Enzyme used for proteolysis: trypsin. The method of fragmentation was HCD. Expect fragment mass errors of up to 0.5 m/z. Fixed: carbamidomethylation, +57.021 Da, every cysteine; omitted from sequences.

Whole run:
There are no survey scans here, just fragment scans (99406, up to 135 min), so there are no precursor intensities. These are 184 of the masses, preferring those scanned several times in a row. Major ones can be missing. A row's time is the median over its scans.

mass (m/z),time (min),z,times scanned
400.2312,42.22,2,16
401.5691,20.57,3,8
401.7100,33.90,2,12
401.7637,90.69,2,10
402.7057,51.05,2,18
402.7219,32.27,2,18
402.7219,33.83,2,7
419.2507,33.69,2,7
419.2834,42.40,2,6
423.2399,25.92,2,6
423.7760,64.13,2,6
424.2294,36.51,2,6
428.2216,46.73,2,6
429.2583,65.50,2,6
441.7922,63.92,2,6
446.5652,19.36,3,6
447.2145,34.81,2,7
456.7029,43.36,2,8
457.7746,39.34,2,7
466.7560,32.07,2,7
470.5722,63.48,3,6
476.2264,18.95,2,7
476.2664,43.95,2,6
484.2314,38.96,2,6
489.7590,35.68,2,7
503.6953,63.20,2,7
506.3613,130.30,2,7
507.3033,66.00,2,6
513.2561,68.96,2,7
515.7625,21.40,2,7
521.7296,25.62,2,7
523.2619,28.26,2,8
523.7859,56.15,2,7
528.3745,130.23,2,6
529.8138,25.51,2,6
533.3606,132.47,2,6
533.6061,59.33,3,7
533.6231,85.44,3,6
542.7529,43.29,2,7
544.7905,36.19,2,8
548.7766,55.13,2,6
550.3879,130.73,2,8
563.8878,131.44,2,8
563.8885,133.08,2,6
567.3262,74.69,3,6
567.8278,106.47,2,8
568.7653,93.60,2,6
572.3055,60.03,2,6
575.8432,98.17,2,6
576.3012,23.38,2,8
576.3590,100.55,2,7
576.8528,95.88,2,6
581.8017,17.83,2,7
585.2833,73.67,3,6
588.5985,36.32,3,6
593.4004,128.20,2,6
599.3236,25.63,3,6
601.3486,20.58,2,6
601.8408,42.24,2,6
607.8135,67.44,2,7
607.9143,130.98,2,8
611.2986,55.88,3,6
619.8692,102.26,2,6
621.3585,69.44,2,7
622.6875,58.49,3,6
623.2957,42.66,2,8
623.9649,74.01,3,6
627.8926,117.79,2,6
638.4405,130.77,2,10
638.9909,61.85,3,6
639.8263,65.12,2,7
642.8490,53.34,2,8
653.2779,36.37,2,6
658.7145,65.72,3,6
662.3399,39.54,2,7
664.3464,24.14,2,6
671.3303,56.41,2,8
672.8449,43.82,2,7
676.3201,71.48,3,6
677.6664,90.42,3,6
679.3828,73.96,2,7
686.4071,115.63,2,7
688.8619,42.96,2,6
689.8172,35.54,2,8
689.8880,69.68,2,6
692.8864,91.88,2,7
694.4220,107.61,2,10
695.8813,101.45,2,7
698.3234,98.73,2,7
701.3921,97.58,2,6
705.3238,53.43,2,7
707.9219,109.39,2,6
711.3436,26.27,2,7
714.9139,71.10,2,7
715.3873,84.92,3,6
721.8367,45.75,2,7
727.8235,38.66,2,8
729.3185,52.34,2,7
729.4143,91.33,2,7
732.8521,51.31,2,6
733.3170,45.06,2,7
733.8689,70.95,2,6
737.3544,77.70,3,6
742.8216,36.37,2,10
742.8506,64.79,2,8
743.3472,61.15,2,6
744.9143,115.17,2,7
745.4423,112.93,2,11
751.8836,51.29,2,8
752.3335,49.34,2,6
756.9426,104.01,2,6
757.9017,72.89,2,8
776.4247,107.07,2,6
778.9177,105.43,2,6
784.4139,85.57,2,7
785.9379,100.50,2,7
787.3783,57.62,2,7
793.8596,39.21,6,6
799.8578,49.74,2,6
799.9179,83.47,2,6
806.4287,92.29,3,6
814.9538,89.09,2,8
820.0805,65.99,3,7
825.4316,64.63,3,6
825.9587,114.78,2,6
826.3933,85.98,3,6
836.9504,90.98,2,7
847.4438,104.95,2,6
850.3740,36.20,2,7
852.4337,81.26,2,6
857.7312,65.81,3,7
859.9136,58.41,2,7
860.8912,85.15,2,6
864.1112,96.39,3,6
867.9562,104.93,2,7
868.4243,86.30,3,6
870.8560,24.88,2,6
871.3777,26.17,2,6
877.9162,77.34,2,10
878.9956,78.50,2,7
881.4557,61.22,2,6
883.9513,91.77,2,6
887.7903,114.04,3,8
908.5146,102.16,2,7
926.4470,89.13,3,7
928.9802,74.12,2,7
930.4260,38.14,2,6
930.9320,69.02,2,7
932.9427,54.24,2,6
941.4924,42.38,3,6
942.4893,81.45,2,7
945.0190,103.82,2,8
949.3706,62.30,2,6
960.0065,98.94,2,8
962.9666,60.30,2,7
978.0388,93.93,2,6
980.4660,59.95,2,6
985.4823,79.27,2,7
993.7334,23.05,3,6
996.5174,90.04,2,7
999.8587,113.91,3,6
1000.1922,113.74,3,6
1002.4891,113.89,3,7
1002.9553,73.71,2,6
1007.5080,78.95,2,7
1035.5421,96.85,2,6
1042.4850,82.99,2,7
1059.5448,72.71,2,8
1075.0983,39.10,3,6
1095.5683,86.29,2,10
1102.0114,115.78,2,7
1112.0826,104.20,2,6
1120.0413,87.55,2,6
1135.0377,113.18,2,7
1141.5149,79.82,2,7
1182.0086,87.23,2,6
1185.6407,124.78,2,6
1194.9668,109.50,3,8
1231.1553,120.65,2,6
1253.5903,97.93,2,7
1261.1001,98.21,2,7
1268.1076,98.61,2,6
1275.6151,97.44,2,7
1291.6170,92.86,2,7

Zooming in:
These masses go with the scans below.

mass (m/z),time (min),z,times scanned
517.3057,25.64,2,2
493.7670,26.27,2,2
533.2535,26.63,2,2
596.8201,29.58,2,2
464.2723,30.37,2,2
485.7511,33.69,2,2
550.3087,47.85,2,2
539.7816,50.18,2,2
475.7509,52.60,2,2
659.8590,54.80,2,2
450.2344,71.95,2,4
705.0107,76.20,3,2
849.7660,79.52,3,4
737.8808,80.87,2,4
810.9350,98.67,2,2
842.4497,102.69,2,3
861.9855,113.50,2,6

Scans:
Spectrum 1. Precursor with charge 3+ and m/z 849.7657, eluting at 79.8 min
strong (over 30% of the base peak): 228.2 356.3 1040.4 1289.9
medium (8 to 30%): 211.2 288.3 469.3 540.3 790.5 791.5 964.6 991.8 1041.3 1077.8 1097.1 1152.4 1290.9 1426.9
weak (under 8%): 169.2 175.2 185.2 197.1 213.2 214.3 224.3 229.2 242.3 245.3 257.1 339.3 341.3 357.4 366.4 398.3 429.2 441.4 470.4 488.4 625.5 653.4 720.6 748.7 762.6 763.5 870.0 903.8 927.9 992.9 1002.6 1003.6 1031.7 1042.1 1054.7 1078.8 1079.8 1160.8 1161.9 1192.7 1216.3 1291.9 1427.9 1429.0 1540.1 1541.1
Fragment matches:
m/z 1040.4: y19^2
m/z 1289.9: y11
m/z 356.3: b3
m/z 228.2: b2
m/z 1290.9: y11 13C
m/z 1426.9: y12
m/z 1152.4: y21-NH3^2
m/z 964.6: y8
m/z 1077.8: y9
m/z 288.3: y2
m/z 211.2: b2-NH3
m/z 469.3: b4
m/z 991.8: y18^2
m/z 175.2: y1
m/z 1427.9: y12 13C
m/z 339.3: b3-NH3
m/z 1078.8: y9 13C
m/z 870.0: y15^2
m/z 1160.8: y21^2
m/z 1192.7: y10
m/z 357.4: b3 13C
m/z 488.4: y4
Likeliest peptide: VQQLPGADAQLHPDLPYSEAELR
Assignment confidence: very high, 99%

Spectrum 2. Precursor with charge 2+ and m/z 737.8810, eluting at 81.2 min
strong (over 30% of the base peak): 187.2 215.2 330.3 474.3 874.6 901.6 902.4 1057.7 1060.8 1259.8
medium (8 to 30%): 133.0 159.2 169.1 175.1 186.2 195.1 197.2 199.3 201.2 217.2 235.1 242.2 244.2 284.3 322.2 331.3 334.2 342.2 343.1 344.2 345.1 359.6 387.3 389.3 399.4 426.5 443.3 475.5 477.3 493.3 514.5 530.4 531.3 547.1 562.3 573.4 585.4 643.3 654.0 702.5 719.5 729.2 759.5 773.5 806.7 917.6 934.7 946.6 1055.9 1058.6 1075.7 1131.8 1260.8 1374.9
Fragment matches:
m/z 187.2: a2
m/z 215.2: b2
m/z 1060.8: y9
m/z 874.6: y8
m/z 344.2: b3
m/z 573.4: a5
m/z 197.2: b2-H2O
m/z 1131.8: y10
m/z 702.5: y6
m/z 759.5: y7
m/z 773.5: b7
m/z 387.3: y3 or a4
m/z 729.2: precursor-H2O^2
m/z 175.1: y1
m/z 159.2: imm(W)
Likeliest peptide: TLEAWN[Deamidated]GDTVLVR
Assignment confidence: very high, 99%

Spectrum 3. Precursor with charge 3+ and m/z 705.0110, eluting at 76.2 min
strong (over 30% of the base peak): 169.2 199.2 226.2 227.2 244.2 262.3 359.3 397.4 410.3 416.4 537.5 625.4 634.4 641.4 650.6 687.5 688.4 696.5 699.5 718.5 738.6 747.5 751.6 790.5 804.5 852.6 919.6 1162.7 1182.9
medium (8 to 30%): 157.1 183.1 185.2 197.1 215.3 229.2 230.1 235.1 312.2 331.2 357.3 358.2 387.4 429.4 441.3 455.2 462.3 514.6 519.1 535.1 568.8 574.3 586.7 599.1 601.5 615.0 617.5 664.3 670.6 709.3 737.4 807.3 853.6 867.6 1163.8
Fragment matches:
m/z 852.6: y8
m/z 634.4: b5
m/z 1162.7: b10
m/z 919.6: b8
m/z 747.5: b6
m/z 537.5: y5
m/z 751.6: y7
m/z 650.6: y6
m/z 804.5: b7
m/z 1163.8: b10 13C
m/z 462.3: y4-H2O
m/z 853.6: y8 13C
m/z 617.5: b5-NH3
Likeliest peptide: RAQYDLGDQDVTTIGDFAK
Assignment confidence: very high, 99%

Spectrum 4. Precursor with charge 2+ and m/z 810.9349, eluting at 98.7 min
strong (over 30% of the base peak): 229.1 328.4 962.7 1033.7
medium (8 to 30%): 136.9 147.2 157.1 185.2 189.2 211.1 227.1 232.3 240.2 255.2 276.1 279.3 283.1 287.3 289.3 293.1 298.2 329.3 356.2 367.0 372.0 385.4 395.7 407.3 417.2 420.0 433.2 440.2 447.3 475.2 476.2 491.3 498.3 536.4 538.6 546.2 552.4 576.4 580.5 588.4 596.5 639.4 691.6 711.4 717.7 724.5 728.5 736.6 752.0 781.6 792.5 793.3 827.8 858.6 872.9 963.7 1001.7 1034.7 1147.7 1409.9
Fragment matches:
m/z 962.7: y8
m/z 1033.7: y9
m/z 328.4: b3
m/z 447.3: a4
m/z 1034.7: y9 13C
m/z 475.2: b4
m/z 963.7: y8 13C
m/z 536.4: y4
m/z 185.2: a2
m/z 588.4: b5
m/z 736.6: y6
Likeliest peptide: IVDFLAPEAEYVVR
Assignment confidence: very high, 98%

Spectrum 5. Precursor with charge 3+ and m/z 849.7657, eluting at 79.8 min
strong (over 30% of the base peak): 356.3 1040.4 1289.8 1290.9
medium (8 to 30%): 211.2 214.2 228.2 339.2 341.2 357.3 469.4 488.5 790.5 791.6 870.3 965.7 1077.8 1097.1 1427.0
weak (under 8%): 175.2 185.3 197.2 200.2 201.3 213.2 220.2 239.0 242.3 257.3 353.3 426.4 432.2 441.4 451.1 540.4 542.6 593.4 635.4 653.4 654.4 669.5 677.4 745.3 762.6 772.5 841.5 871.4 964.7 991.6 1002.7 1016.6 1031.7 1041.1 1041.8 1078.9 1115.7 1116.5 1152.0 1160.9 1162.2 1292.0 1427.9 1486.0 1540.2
Same precursor as scan 1 and at about the same time. The peaks in common include that scan's y4, y8, y9, y11, y12, y15^2, y19^2 and y21^2.
Fragment matches:
m/z 1040.4: y19^2
m/z 1289.8: y11
m/z 356.3: b3
m/z 1290.9: y11 13C
m/z 228.2: b2
m/z 1077.8: y9
m/z 1427.0: y12
m/z 870.3: y15^2
m/z 469.4: b4
m/z 357.3: b3 13C
m/z 488.5: y4
m/z 1160.9: y21^2
m/z 964.7: y8
m/z 1078.9: y9 13C
m/z 1427.9: y12 13C
m/z 175.2: y1
m/z 677.4: b7-NH3
Likeliest peptide: VQQLPGADAQLHPDLPYSEAELR
Assignment confidence: very high, 99%

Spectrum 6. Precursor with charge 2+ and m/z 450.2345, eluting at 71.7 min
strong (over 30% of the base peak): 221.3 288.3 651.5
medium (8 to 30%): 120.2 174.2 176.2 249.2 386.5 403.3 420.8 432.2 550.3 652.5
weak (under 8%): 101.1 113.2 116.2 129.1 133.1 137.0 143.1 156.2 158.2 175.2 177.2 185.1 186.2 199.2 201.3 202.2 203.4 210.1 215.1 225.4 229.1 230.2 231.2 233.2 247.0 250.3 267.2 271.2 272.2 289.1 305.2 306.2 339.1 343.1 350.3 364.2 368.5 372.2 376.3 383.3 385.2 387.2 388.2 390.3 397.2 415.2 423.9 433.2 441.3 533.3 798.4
Fragment matches:
m/z 221.3: a2
m/z 288.3: y2
m/z 651.5: y5
m/z 120.2: imm(F)
m/z 550.3: y4
m/z 249.2: b2
m/z 403.3: y3
m/z 652.5: y5 13C
m/z 175.2: y1
m/z 271.2: y2-NH3
m/z 798.4: y6
m/z 350.3: b3
m/z 158.2: y1-NH3
m/z 533.3: y4-NH3
Likeliest peptide: TFTFDIR
Assignment confidence: very high, 99%

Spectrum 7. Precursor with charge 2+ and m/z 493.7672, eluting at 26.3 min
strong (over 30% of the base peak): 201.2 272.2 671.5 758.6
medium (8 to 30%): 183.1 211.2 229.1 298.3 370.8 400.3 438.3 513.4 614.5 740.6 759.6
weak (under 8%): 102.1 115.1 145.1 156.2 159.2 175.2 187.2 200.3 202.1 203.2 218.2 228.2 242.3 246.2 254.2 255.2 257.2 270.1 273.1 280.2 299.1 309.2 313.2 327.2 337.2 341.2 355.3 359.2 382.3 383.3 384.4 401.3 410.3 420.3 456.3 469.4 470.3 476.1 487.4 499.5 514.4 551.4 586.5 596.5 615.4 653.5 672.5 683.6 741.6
Fragment matches:
m/z 758.6: y7
m/z 201.2: a2
m/z 272.2: y2
m/z 671.5: y6
m/z 513.4: y4
m/z 400.3: y3
m/z 759.6: y7 13C
m/z 614.5: y5
m/z 229.1: b2
m/z 211.2: b2-H2O
m/z 740.6: y7-H2O
m/z 298.3: b3-H2O
m/z 370.8: y7-H2O^2
m/z 255.2: y2-NH3
m/z 456.3: b5-H2O
m/z 175.2: y1
m/z 672.5: y6 13C
m/z 653.5: y6-H2O
m/z 102.1: a1
m/z 382.3: y3-H2O
m/z 355.3: b4-H2O
m/z 514.4: y4 13C
m/z 615.4: y5 13C
m/z 401.3: y3 13C
Likeliest peptide: EVSGTLQPR
Assignment confidence: very high, 99%

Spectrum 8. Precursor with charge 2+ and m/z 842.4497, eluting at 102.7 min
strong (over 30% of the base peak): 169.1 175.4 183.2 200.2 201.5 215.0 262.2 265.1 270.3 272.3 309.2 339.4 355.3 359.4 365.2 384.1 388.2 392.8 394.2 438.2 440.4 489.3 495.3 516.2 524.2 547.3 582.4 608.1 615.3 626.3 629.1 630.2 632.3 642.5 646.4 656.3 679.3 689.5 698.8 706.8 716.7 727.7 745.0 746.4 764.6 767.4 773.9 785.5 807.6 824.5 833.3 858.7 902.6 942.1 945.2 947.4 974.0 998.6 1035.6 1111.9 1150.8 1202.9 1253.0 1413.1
Fragment matches:
m/z 1202.9: y12
m/z 272.3: b3
m/z 902.6: y8
m/z 547.3: y5
m/z 175.4: y1
m/z 1413.1: y14
Likeliest peptide: LASPLGTAAELLGGEER
Assignment confidence: very high, 99%

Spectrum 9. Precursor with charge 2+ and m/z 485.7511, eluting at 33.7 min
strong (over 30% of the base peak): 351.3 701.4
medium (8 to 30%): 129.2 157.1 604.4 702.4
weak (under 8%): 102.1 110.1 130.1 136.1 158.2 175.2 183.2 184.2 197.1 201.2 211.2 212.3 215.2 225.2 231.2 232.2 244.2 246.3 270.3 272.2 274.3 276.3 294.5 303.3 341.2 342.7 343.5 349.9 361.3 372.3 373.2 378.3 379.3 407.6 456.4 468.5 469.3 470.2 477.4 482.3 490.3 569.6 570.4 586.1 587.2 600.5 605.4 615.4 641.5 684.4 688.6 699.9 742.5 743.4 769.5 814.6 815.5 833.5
Fragment matches:
m/z 701.4: y6
m/z 351.3: y6^2
m/z 604.4: y5
m/z 702.4: y6 13C
m/z 129.2: a2
m/z 157.1: b2
m/z 232.2: y2
m/z 814.6: y7
m/z 490.3: y4
m/z 270.3: b3
m/z 361.3: y3
m/z 684.4: y6-NH3
m/z 175.2: y1
m/z 215.2: y2-NH3
m/z 815.5: y7 13C
m/z 605.4: y5 13C
Likeliest peptide: GVIPNEEGR
Assignment confidence: very high, 99%

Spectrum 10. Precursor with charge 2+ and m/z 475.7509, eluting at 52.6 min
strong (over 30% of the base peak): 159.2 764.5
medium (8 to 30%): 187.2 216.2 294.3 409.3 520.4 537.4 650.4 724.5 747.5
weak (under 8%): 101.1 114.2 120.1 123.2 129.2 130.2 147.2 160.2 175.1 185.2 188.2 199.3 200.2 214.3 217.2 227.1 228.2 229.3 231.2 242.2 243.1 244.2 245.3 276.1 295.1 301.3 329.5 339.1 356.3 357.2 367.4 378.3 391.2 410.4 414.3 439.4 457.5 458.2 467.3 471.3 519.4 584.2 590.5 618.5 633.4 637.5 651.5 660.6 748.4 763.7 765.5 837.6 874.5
Fragment matches:
m/z 159.2: a2
m/z 764.5: y6
m/z 187.2: b2
m/z 294.3: y2
m/z 747.5: y6-NH3
m/z 650.4: y5
m/z 409.3: y3
m/z 520.4: y4-NH3
m/z 537.4: y4
m/z 129.2: y1-H2O
m/z 147.2: y1
m/z 765.5: y6 13C
m/z 519.4: y4-H2O
m/z 301.3: b3
m/z 120.1: imm(F)
m/z 391.2: y3-H2O
m/z 414.3: b4
m/z 410.4: y3 13C
m/z 748.4: y6-NH3 13C
m/z 651.5: y5 13C
Likeliest peptide: SVNLQDFK
Assignment confidence: very high, 99%

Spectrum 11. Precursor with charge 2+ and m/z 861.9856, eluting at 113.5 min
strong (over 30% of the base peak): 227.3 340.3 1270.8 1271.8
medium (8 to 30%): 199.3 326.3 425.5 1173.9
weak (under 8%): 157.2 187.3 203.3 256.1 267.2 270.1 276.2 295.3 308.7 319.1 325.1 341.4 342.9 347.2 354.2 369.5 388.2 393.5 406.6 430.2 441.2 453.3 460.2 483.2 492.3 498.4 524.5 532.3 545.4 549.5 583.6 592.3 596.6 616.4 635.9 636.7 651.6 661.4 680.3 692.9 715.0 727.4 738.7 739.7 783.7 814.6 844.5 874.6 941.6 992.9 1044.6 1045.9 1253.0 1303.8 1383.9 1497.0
Fragment matches:
m/z 1270.8: y12
m/z 227.3: b2
m/z 340.3: b3
m/z 1271.8: y12 13C
m/z 199.3: a2
m/z 1173.9: y11
m/z 425.5: a4
m/z 874.6: y8
m/z 1044.6: y10
m/z 635.9: y12^2
m/z 453.3: b4
m/z 1383.9: y13
m/z 616.4: y6
m/z 1497.0: y14
m/z 157.2: y1-H2O
m/z 651.6: a6
m/z 727.4: y7-H2O
Likeliest peptide: ILLLPEGLEELEAGAR
Assignment confidence: high, 90%

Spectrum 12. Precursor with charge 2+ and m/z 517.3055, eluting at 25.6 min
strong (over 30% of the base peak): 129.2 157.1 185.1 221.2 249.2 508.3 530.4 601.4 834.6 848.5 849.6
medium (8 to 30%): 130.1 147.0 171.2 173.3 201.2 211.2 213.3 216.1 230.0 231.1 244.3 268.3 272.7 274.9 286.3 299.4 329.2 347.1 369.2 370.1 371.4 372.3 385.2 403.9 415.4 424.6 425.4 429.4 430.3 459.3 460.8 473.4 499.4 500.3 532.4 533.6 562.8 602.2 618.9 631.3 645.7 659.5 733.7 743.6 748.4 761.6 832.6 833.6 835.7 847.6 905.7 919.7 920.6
Fragment matches:
m/z 601.4: y6
m/z 849.6: y8
m/z 185.1: b2
m/z 508.3: precursor-H2O^2
m/z 157.1: a2
m/z 530.4: y5
m/z 129.2: y1-H2O
m/z 147.0: y1
m/z 244.3: y2
m/z 748.4: y7
m/z 286.3: b3
m/z 920.6: y9
m/z 460.8: y9^2
m/z 415.4: b4-H2O
m/z 459.3: y4
m/z 425.4: y8^2
m/z 268.3: b3-H2O
m/z 602.2: y6 13C
m/z 372.3: y3
Likeliest peptide: LATFAASKPK
Assignment confidence: very high, 99%

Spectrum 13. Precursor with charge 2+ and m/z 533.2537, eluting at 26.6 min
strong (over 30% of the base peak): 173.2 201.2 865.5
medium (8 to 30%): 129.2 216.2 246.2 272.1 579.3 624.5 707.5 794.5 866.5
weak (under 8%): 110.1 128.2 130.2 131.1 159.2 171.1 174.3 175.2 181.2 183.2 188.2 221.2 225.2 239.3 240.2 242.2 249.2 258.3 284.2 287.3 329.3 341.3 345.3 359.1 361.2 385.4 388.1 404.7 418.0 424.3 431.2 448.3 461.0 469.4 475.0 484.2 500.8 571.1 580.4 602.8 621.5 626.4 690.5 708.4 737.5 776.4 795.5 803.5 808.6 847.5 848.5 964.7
Fragment matches:
m/z 865.5: y8
m/z 173.2: a2
m/z 201.2: b2
m/z 794.5: y7
m/z 246.2: y2
m/z 866.5: y8 13C
m/z 579.3: y5
m/z 707.5: y6
m/z 272.1: b3
m/z 448.3: y4
m/z 795.5: y7 13C
m/z 345.3: y6-H2O^2
m/z 175.2: y1
m/z 847.5: y8-H2O
m/z 690.5: y6-NH3
m/z 708.4: y6 13C
m/z 580.4: y5 13C
m/z 183.2: b2-H2O
m/z 361.2: y3
Likeliest peptide: TVASQMSDAR
Assignment confidence: very high, 99%

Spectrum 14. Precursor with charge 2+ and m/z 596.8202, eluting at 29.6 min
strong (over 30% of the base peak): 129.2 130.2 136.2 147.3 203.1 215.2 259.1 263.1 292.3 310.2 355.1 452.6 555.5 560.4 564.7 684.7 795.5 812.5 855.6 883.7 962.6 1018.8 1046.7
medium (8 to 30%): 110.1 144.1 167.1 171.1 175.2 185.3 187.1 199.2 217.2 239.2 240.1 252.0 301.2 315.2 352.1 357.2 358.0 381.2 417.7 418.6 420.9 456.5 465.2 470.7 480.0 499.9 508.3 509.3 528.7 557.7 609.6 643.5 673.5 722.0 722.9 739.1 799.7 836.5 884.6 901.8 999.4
Fragment matches:
m/z 883.7: b8
m/z 129.2: a1 or y1-H2O
m/z 136.2: imm(Y)
m/z 1046.7: b9
m/z 147.3: y1
m/z 555.5: b5
m/z 310.2: y2
m/z 812.5: b7
m/z 292.3: y2-H2O
m/z 884.6: b8 13C
m/z 381.2: y3
Likeliest peptide: RVGIEEQAYK
Assignment confidence: high, 85%

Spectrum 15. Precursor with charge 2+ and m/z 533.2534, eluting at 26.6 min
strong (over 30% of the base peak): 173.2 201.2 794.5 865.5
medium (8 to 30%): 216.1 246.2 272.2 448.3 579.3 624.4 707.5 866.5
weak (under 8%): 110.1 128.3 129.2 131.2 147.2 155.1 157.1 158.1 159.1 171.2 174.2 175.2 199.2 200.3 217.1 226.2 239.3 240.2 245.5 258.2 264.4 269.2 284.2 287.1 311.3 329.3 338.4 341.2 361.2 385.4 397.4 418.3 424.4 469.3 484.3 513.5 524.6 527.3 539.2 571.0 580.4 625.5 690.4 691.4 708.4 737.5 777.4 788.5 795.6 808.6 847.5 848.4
Same precursor as scan 13 and at about the same time. The peaks in common include scan 13's y1, y2, y3, y4, y5, y6, y7 and y8.
Fragment matches:
m/z 173.2: a2
m/z 865.5: y8
m/z 201.2: b2
m/z 794.5: y7
m/z 246.2: y2
m/z 579.3: y5
m/z 866.5: y8 13C
m/z 707.5: y6
m/z 448.3: y4
m/z 272.2: b3
m/z 848.4: y8-NH3
m/z 847.5: y8-H2O
m/z 795.6: y7 13C
m/z 690.4: y6-NH3
m/z 175.2: y1
m/z 777.4: y7-NH3
m/z 469.3: b5-H2O
m/z 157.1: y1-H2O
m/z 361.2: y3
m/z 580.4: y5 13C
m/z 341.2: b4-H2O
m/z 708.4: y6 13C
Likeliest peptide: TVASQMSDAR
Assignment confidence: very high, 99%

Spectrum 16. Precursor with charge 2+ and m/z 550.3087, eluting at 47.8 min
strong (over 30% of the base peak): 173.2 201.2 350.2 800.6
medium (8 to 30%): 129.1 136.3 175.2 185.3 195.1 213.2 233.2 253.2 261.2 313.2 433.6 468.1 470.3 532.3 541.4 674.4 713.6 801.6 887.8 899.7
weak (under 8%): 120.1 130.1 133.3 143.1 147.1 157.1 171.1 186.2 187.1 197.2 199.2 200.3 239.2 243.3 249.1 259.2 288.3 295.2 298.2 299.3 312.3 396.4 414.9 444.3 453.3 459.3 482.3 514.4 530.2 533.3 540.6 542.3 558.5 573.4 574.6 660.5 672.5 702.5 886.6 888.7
Fragment matches:
m/z 201.2: b2
m/z 800.6: y8
m/z 173.2: a2
m/z 899.7: y9
m/z 175.2: y1
m/z 713.6: y7
m/z 470.3: y4
m/z 801.6: y8 13C
m/z 453.3: y4-NH3
m/z 157.1: y1-H2O
m/z 444.3: b5
Likeliest peptide: SLVSGDAPVVR
Assignment confidence: very high, 99%

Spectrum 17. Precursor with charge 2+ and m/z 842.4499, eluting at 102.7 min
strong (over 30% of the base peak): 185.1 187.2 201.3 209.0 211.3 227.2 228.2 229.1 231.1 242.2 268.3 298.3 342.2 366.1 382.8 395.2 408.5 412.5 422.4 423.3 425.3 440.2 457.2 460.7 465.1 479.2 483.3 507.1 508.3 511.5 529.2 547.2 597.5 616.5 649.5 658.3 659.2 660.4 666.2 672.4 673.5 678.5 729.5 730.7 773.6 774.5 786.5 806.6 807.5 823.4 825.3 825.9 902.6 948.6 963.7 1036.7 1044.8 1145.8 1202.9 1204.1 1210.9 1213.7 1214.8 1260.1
Same precursor as scan 8 and at about the same time. The peaks in common include that scan's y5, y8 and y12.
Fragment matches:
m/z 1044.8: y10
m/z 660.4: y6
m/z 185.1: b2
m/z 547.2: y5
m/z 1202.9: y12
m/z 902.6: y8
m/z 1145.8: y11
m/z 773.6: y7
Likeliest peptide: LASPLGTAAELLGGEER
Assignment confidence: very high, 99%

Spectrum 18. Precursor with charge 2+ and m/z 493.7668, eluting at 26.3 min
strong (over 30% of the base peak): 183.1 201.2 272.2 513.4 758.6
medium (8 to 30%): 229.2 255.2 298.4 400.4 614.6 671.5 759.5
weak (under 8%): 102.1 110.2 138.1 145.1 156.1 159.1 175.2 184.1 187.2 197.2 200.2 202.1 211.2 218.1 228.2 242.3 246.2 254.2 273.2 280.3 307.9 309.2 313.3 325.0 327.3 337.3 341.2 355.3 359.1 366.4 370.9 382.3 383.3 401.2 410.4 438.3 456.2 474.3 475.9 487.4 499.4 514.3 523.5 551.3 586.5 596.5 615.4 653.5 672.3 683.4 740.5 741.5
The same precursor as scan 7 and at about the same time. The peaks in common include that scan's b2, y1, y2, y3, y4, y5, y6 and y7.
Fragment matches:
m/z 758.6: y7
m/z 201.2: a2
m/z 272.2: y2
m/z 513.4: y4
m/z 671.5: y6
m/z 400.4: y3
m/z 759.5: y7 13C
m/z 614.6: y5
m/z 229.2: b2
m/z 255.2: y2-NH3
m/z 298.4: b3-H2O
m/z 211.2: b2-H2O
m/z 740.5: y7-H2O
m/z 456.2: b5-H2O
m/z 102.1: a1
m/z 175.2: y1
m/z 672.3: y6 13C
m/z 383.3: y3-NH3
m/z 653.5: y6-H2O
m/z 514.3: y4 13C
m/z 382.3: y3-H2O
m/z 401.2: y3 13C
m/z 615.4: y5 13C
m/z 596.5: y5-H2O
m/z 355.3: b4-H2O
m/z 474.3: b5
Likeliest peptide: EVSGTLQPR
Assignment confidence: very high, 99%

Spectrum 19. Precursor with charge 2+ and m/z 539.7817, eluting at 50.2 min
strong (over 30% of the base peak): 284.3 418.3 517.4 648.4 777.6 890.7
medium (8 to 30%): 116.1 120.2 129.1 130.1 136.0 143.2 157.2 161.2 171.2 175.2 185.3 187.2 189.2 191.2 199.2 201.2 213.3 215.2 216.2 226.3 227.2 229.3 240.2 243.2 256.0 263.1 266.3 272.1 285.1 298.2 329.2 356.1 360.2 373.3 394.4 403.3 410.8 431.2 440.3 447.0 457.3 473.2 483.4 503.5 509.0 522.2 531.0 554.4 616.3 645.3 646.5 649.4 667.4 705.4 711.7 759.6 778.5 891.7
Fragment matches:
m/z 777.6: y7
m/z 648.4: y6
m/z 517.4: y5
m/z 284.3: b3-H2O
m/z 890.7: y8
m/z 418.3: y4
m/z 778.5: y7 13C
m/z 649.4: y6 13C
m/z 175.2: y1
m/z 891.7: y8 13C
m/z 189.2: b2
m/z 161.2: a2
m/z 531.0: precursor-H2O^2
m/z 431.2: b4
m/z 171.2: b2-H2O
m/z 157.2: y1-H2O
m/z 403.3: a4
Likeliest peptide: STLEMVTAAR
Assignment confidence: very high, 99%

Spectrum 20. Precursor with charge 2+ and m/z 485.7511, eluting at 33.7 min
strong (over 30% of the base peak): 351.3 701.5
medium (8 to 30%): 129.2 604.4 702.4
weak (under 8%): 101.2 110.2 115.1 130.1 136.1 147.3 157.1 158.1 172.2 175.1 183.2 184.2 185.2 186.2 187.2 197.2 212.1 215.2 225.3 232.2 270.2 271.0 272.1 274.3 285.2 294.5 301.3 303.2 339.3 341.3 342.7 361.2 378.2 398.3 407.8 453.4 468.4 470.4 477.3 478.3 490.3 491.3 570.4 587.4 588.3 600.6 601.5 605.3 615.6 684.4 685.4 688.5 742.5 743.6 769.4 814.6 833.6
The same precursor as scan 9 and at about the same time. Recurring here: that scan's y1, y2, y3, y4, y5, y6, y6^2 and y7.
Fragment matches:
m/z 701.5: y6
m/z 351.3: y6^2
m/z 129.2: a2
m/z 604.4: y5
m/z 702.4: y6 13C
m/z 814.6: y7
m/z 490.3: y4
m/z 232.2: y2
m/z 684.4: y6-NH3
m/z 361.2: y3
m/z 407.8: y7^2
m/z 270.2: b3
m/z 175.1: y1
m/z 605.3: y5 13C
m/z 685.4: y6-NH3 13C
m/z 491.3: y4 13C
Likeliest peptide: GVIPNEEGR
Assignment confidence: very high, 99%

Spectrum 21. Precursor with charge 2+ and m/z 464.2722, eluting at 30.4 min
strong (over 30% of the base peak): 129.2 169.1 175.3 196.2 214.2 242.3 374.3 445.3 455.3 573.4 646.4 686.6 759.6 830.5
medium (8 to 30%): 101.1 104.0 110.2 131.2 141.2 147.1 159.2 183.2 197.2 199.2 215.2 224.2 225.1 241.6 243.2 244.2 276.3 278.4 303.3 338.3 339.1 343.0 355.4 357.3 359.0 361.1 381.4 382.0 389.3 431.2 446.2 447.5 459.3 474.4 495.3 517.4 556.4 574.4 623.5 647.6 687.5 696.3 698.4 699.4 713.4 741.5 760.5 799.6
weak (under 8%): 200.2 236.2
Fragment matches:
m/z 686.6: y6
m/z 455.3: precursor-H2O^2
m/z 573.4: y5
m/z 214.2: a3
m/z 175.3: y1
m/z 242.3: b3
m/z 224.2: b3-H2O
m/z 556.4: y5-NH3
m/z 687.5: y6 13C
m/z 355.4: b4
m/z 459.3: y4
m/z 574.4: y5 13C
Likeliest peptide: VAALNGLNR
Assignment confidence: low, 50%

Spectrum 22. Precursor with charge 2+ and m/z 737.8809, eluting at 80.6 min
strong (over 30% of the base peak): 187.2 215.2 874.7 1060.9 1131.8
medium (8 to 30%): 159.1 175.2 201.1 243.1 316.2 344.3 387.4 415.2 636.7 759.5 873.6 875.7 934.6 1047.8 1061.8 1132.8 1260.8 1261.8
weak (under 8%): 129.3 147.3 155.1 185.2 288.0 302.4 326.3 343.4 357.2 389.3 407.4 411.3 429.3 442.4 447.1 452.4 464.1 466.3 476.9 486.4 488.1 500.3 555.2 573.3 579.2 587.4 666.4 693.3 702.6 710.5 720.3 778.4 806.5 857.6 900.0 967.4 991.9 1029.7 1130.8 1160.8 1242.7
The same precursor as scan 2. The peaks in common include that scan's b2, b3, y1, y6, y7, y8, y9 and y10.
Fragment matches:
m/z 874.7: y8
m/z 187.2: a2
m/z 215.2: b2
m/z 1131.8: y10
m/z 1060.9: y9
m/z 344.3: b3
m/z 1260.8: y11
m/z 759.5: y7
m/z 875.7: y8 13C
m/z 316.2: a3
m/z 415.2: b4
m/z 1132.8: y10 13C
m/z 1061.8: y9 13C
m/z 387.4: y3
m/z 1261.8: y11 13C
m/z 159.1: imm(W)
m/z 175.2: y1
m/z 587.4: y5
m/z 486.4: y4
m/z 326.3: b3-H2O
m/z 573.3: a5
m/z 1242.7: y11-H2O
m/z 702.6: y6
m/z 857.6: y8-NH3
Likeliest peptide: TLEAWN[Deamidated]GDTVLVR
Assignment confidence: very high, 99%

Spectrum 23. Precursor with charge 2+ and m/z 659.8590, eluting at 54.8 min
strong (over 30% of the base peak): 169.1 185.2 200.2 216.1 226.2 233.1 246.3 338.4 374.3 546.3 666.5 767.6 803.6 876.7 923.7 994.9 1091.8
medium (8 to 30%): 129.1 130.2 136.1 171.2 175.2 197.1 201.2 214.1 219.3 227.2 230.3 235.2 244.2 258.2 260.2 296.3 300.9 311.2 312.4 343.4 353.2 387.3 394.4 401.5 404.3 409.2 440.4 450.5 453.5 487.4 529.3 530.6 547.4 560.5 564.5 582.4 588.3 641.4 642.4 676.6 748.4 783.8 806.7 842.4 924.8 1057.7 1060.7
Fragment matches:
m/z 1091.8: y10
m/z 767.6: y6
m/z 923.7: y8
m/z 200.2: a2
m/z 666.5: y5
m/z 546.3: y10^2
m/z 175.2: y1
m/z 136.1: imm(Y)
m/z 453.5: b5 or y8-H2O^2
m/z 924.8: y8 13C
m/z 404.3: y3
Likeliest peptide: NLPAGVTYVQTR
Assignment confidence: very high, 99%

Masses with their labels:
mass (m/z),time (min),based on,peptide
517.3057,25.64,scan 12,LATFAASKPK
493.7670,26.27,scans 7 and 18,EVSGTLQPR
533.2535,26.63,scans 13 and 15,TVASQMSDAR
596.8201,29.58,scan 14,RVGIEEQAYK
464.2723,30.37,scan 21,VAALNGLNR (uncertain)
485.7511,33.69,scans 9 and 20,GVIPNEEGR
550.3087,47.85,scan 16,SLVSGDAPVVR
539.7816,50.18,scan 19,STLEMVTAAR
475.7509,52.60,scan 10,SVNLQDFK
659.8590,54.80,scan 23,NLPAGVTYVQTR
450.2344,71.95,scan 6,TFTFDIR
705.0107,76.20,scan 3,RAQYDLGDQDVTTIGDFAK
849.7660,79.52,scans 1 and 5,VQQLPGADAQLHPDLPYSEAELR
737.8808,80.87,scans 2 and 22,TLEAWN[Deamidated]GDTVLVR
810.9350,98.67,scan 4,IVDFLAPEAEYVVR
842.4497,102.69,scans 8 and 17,LASPLGTAAELLGGEER
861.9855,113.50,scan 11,ILLLPEGLEELEAGAR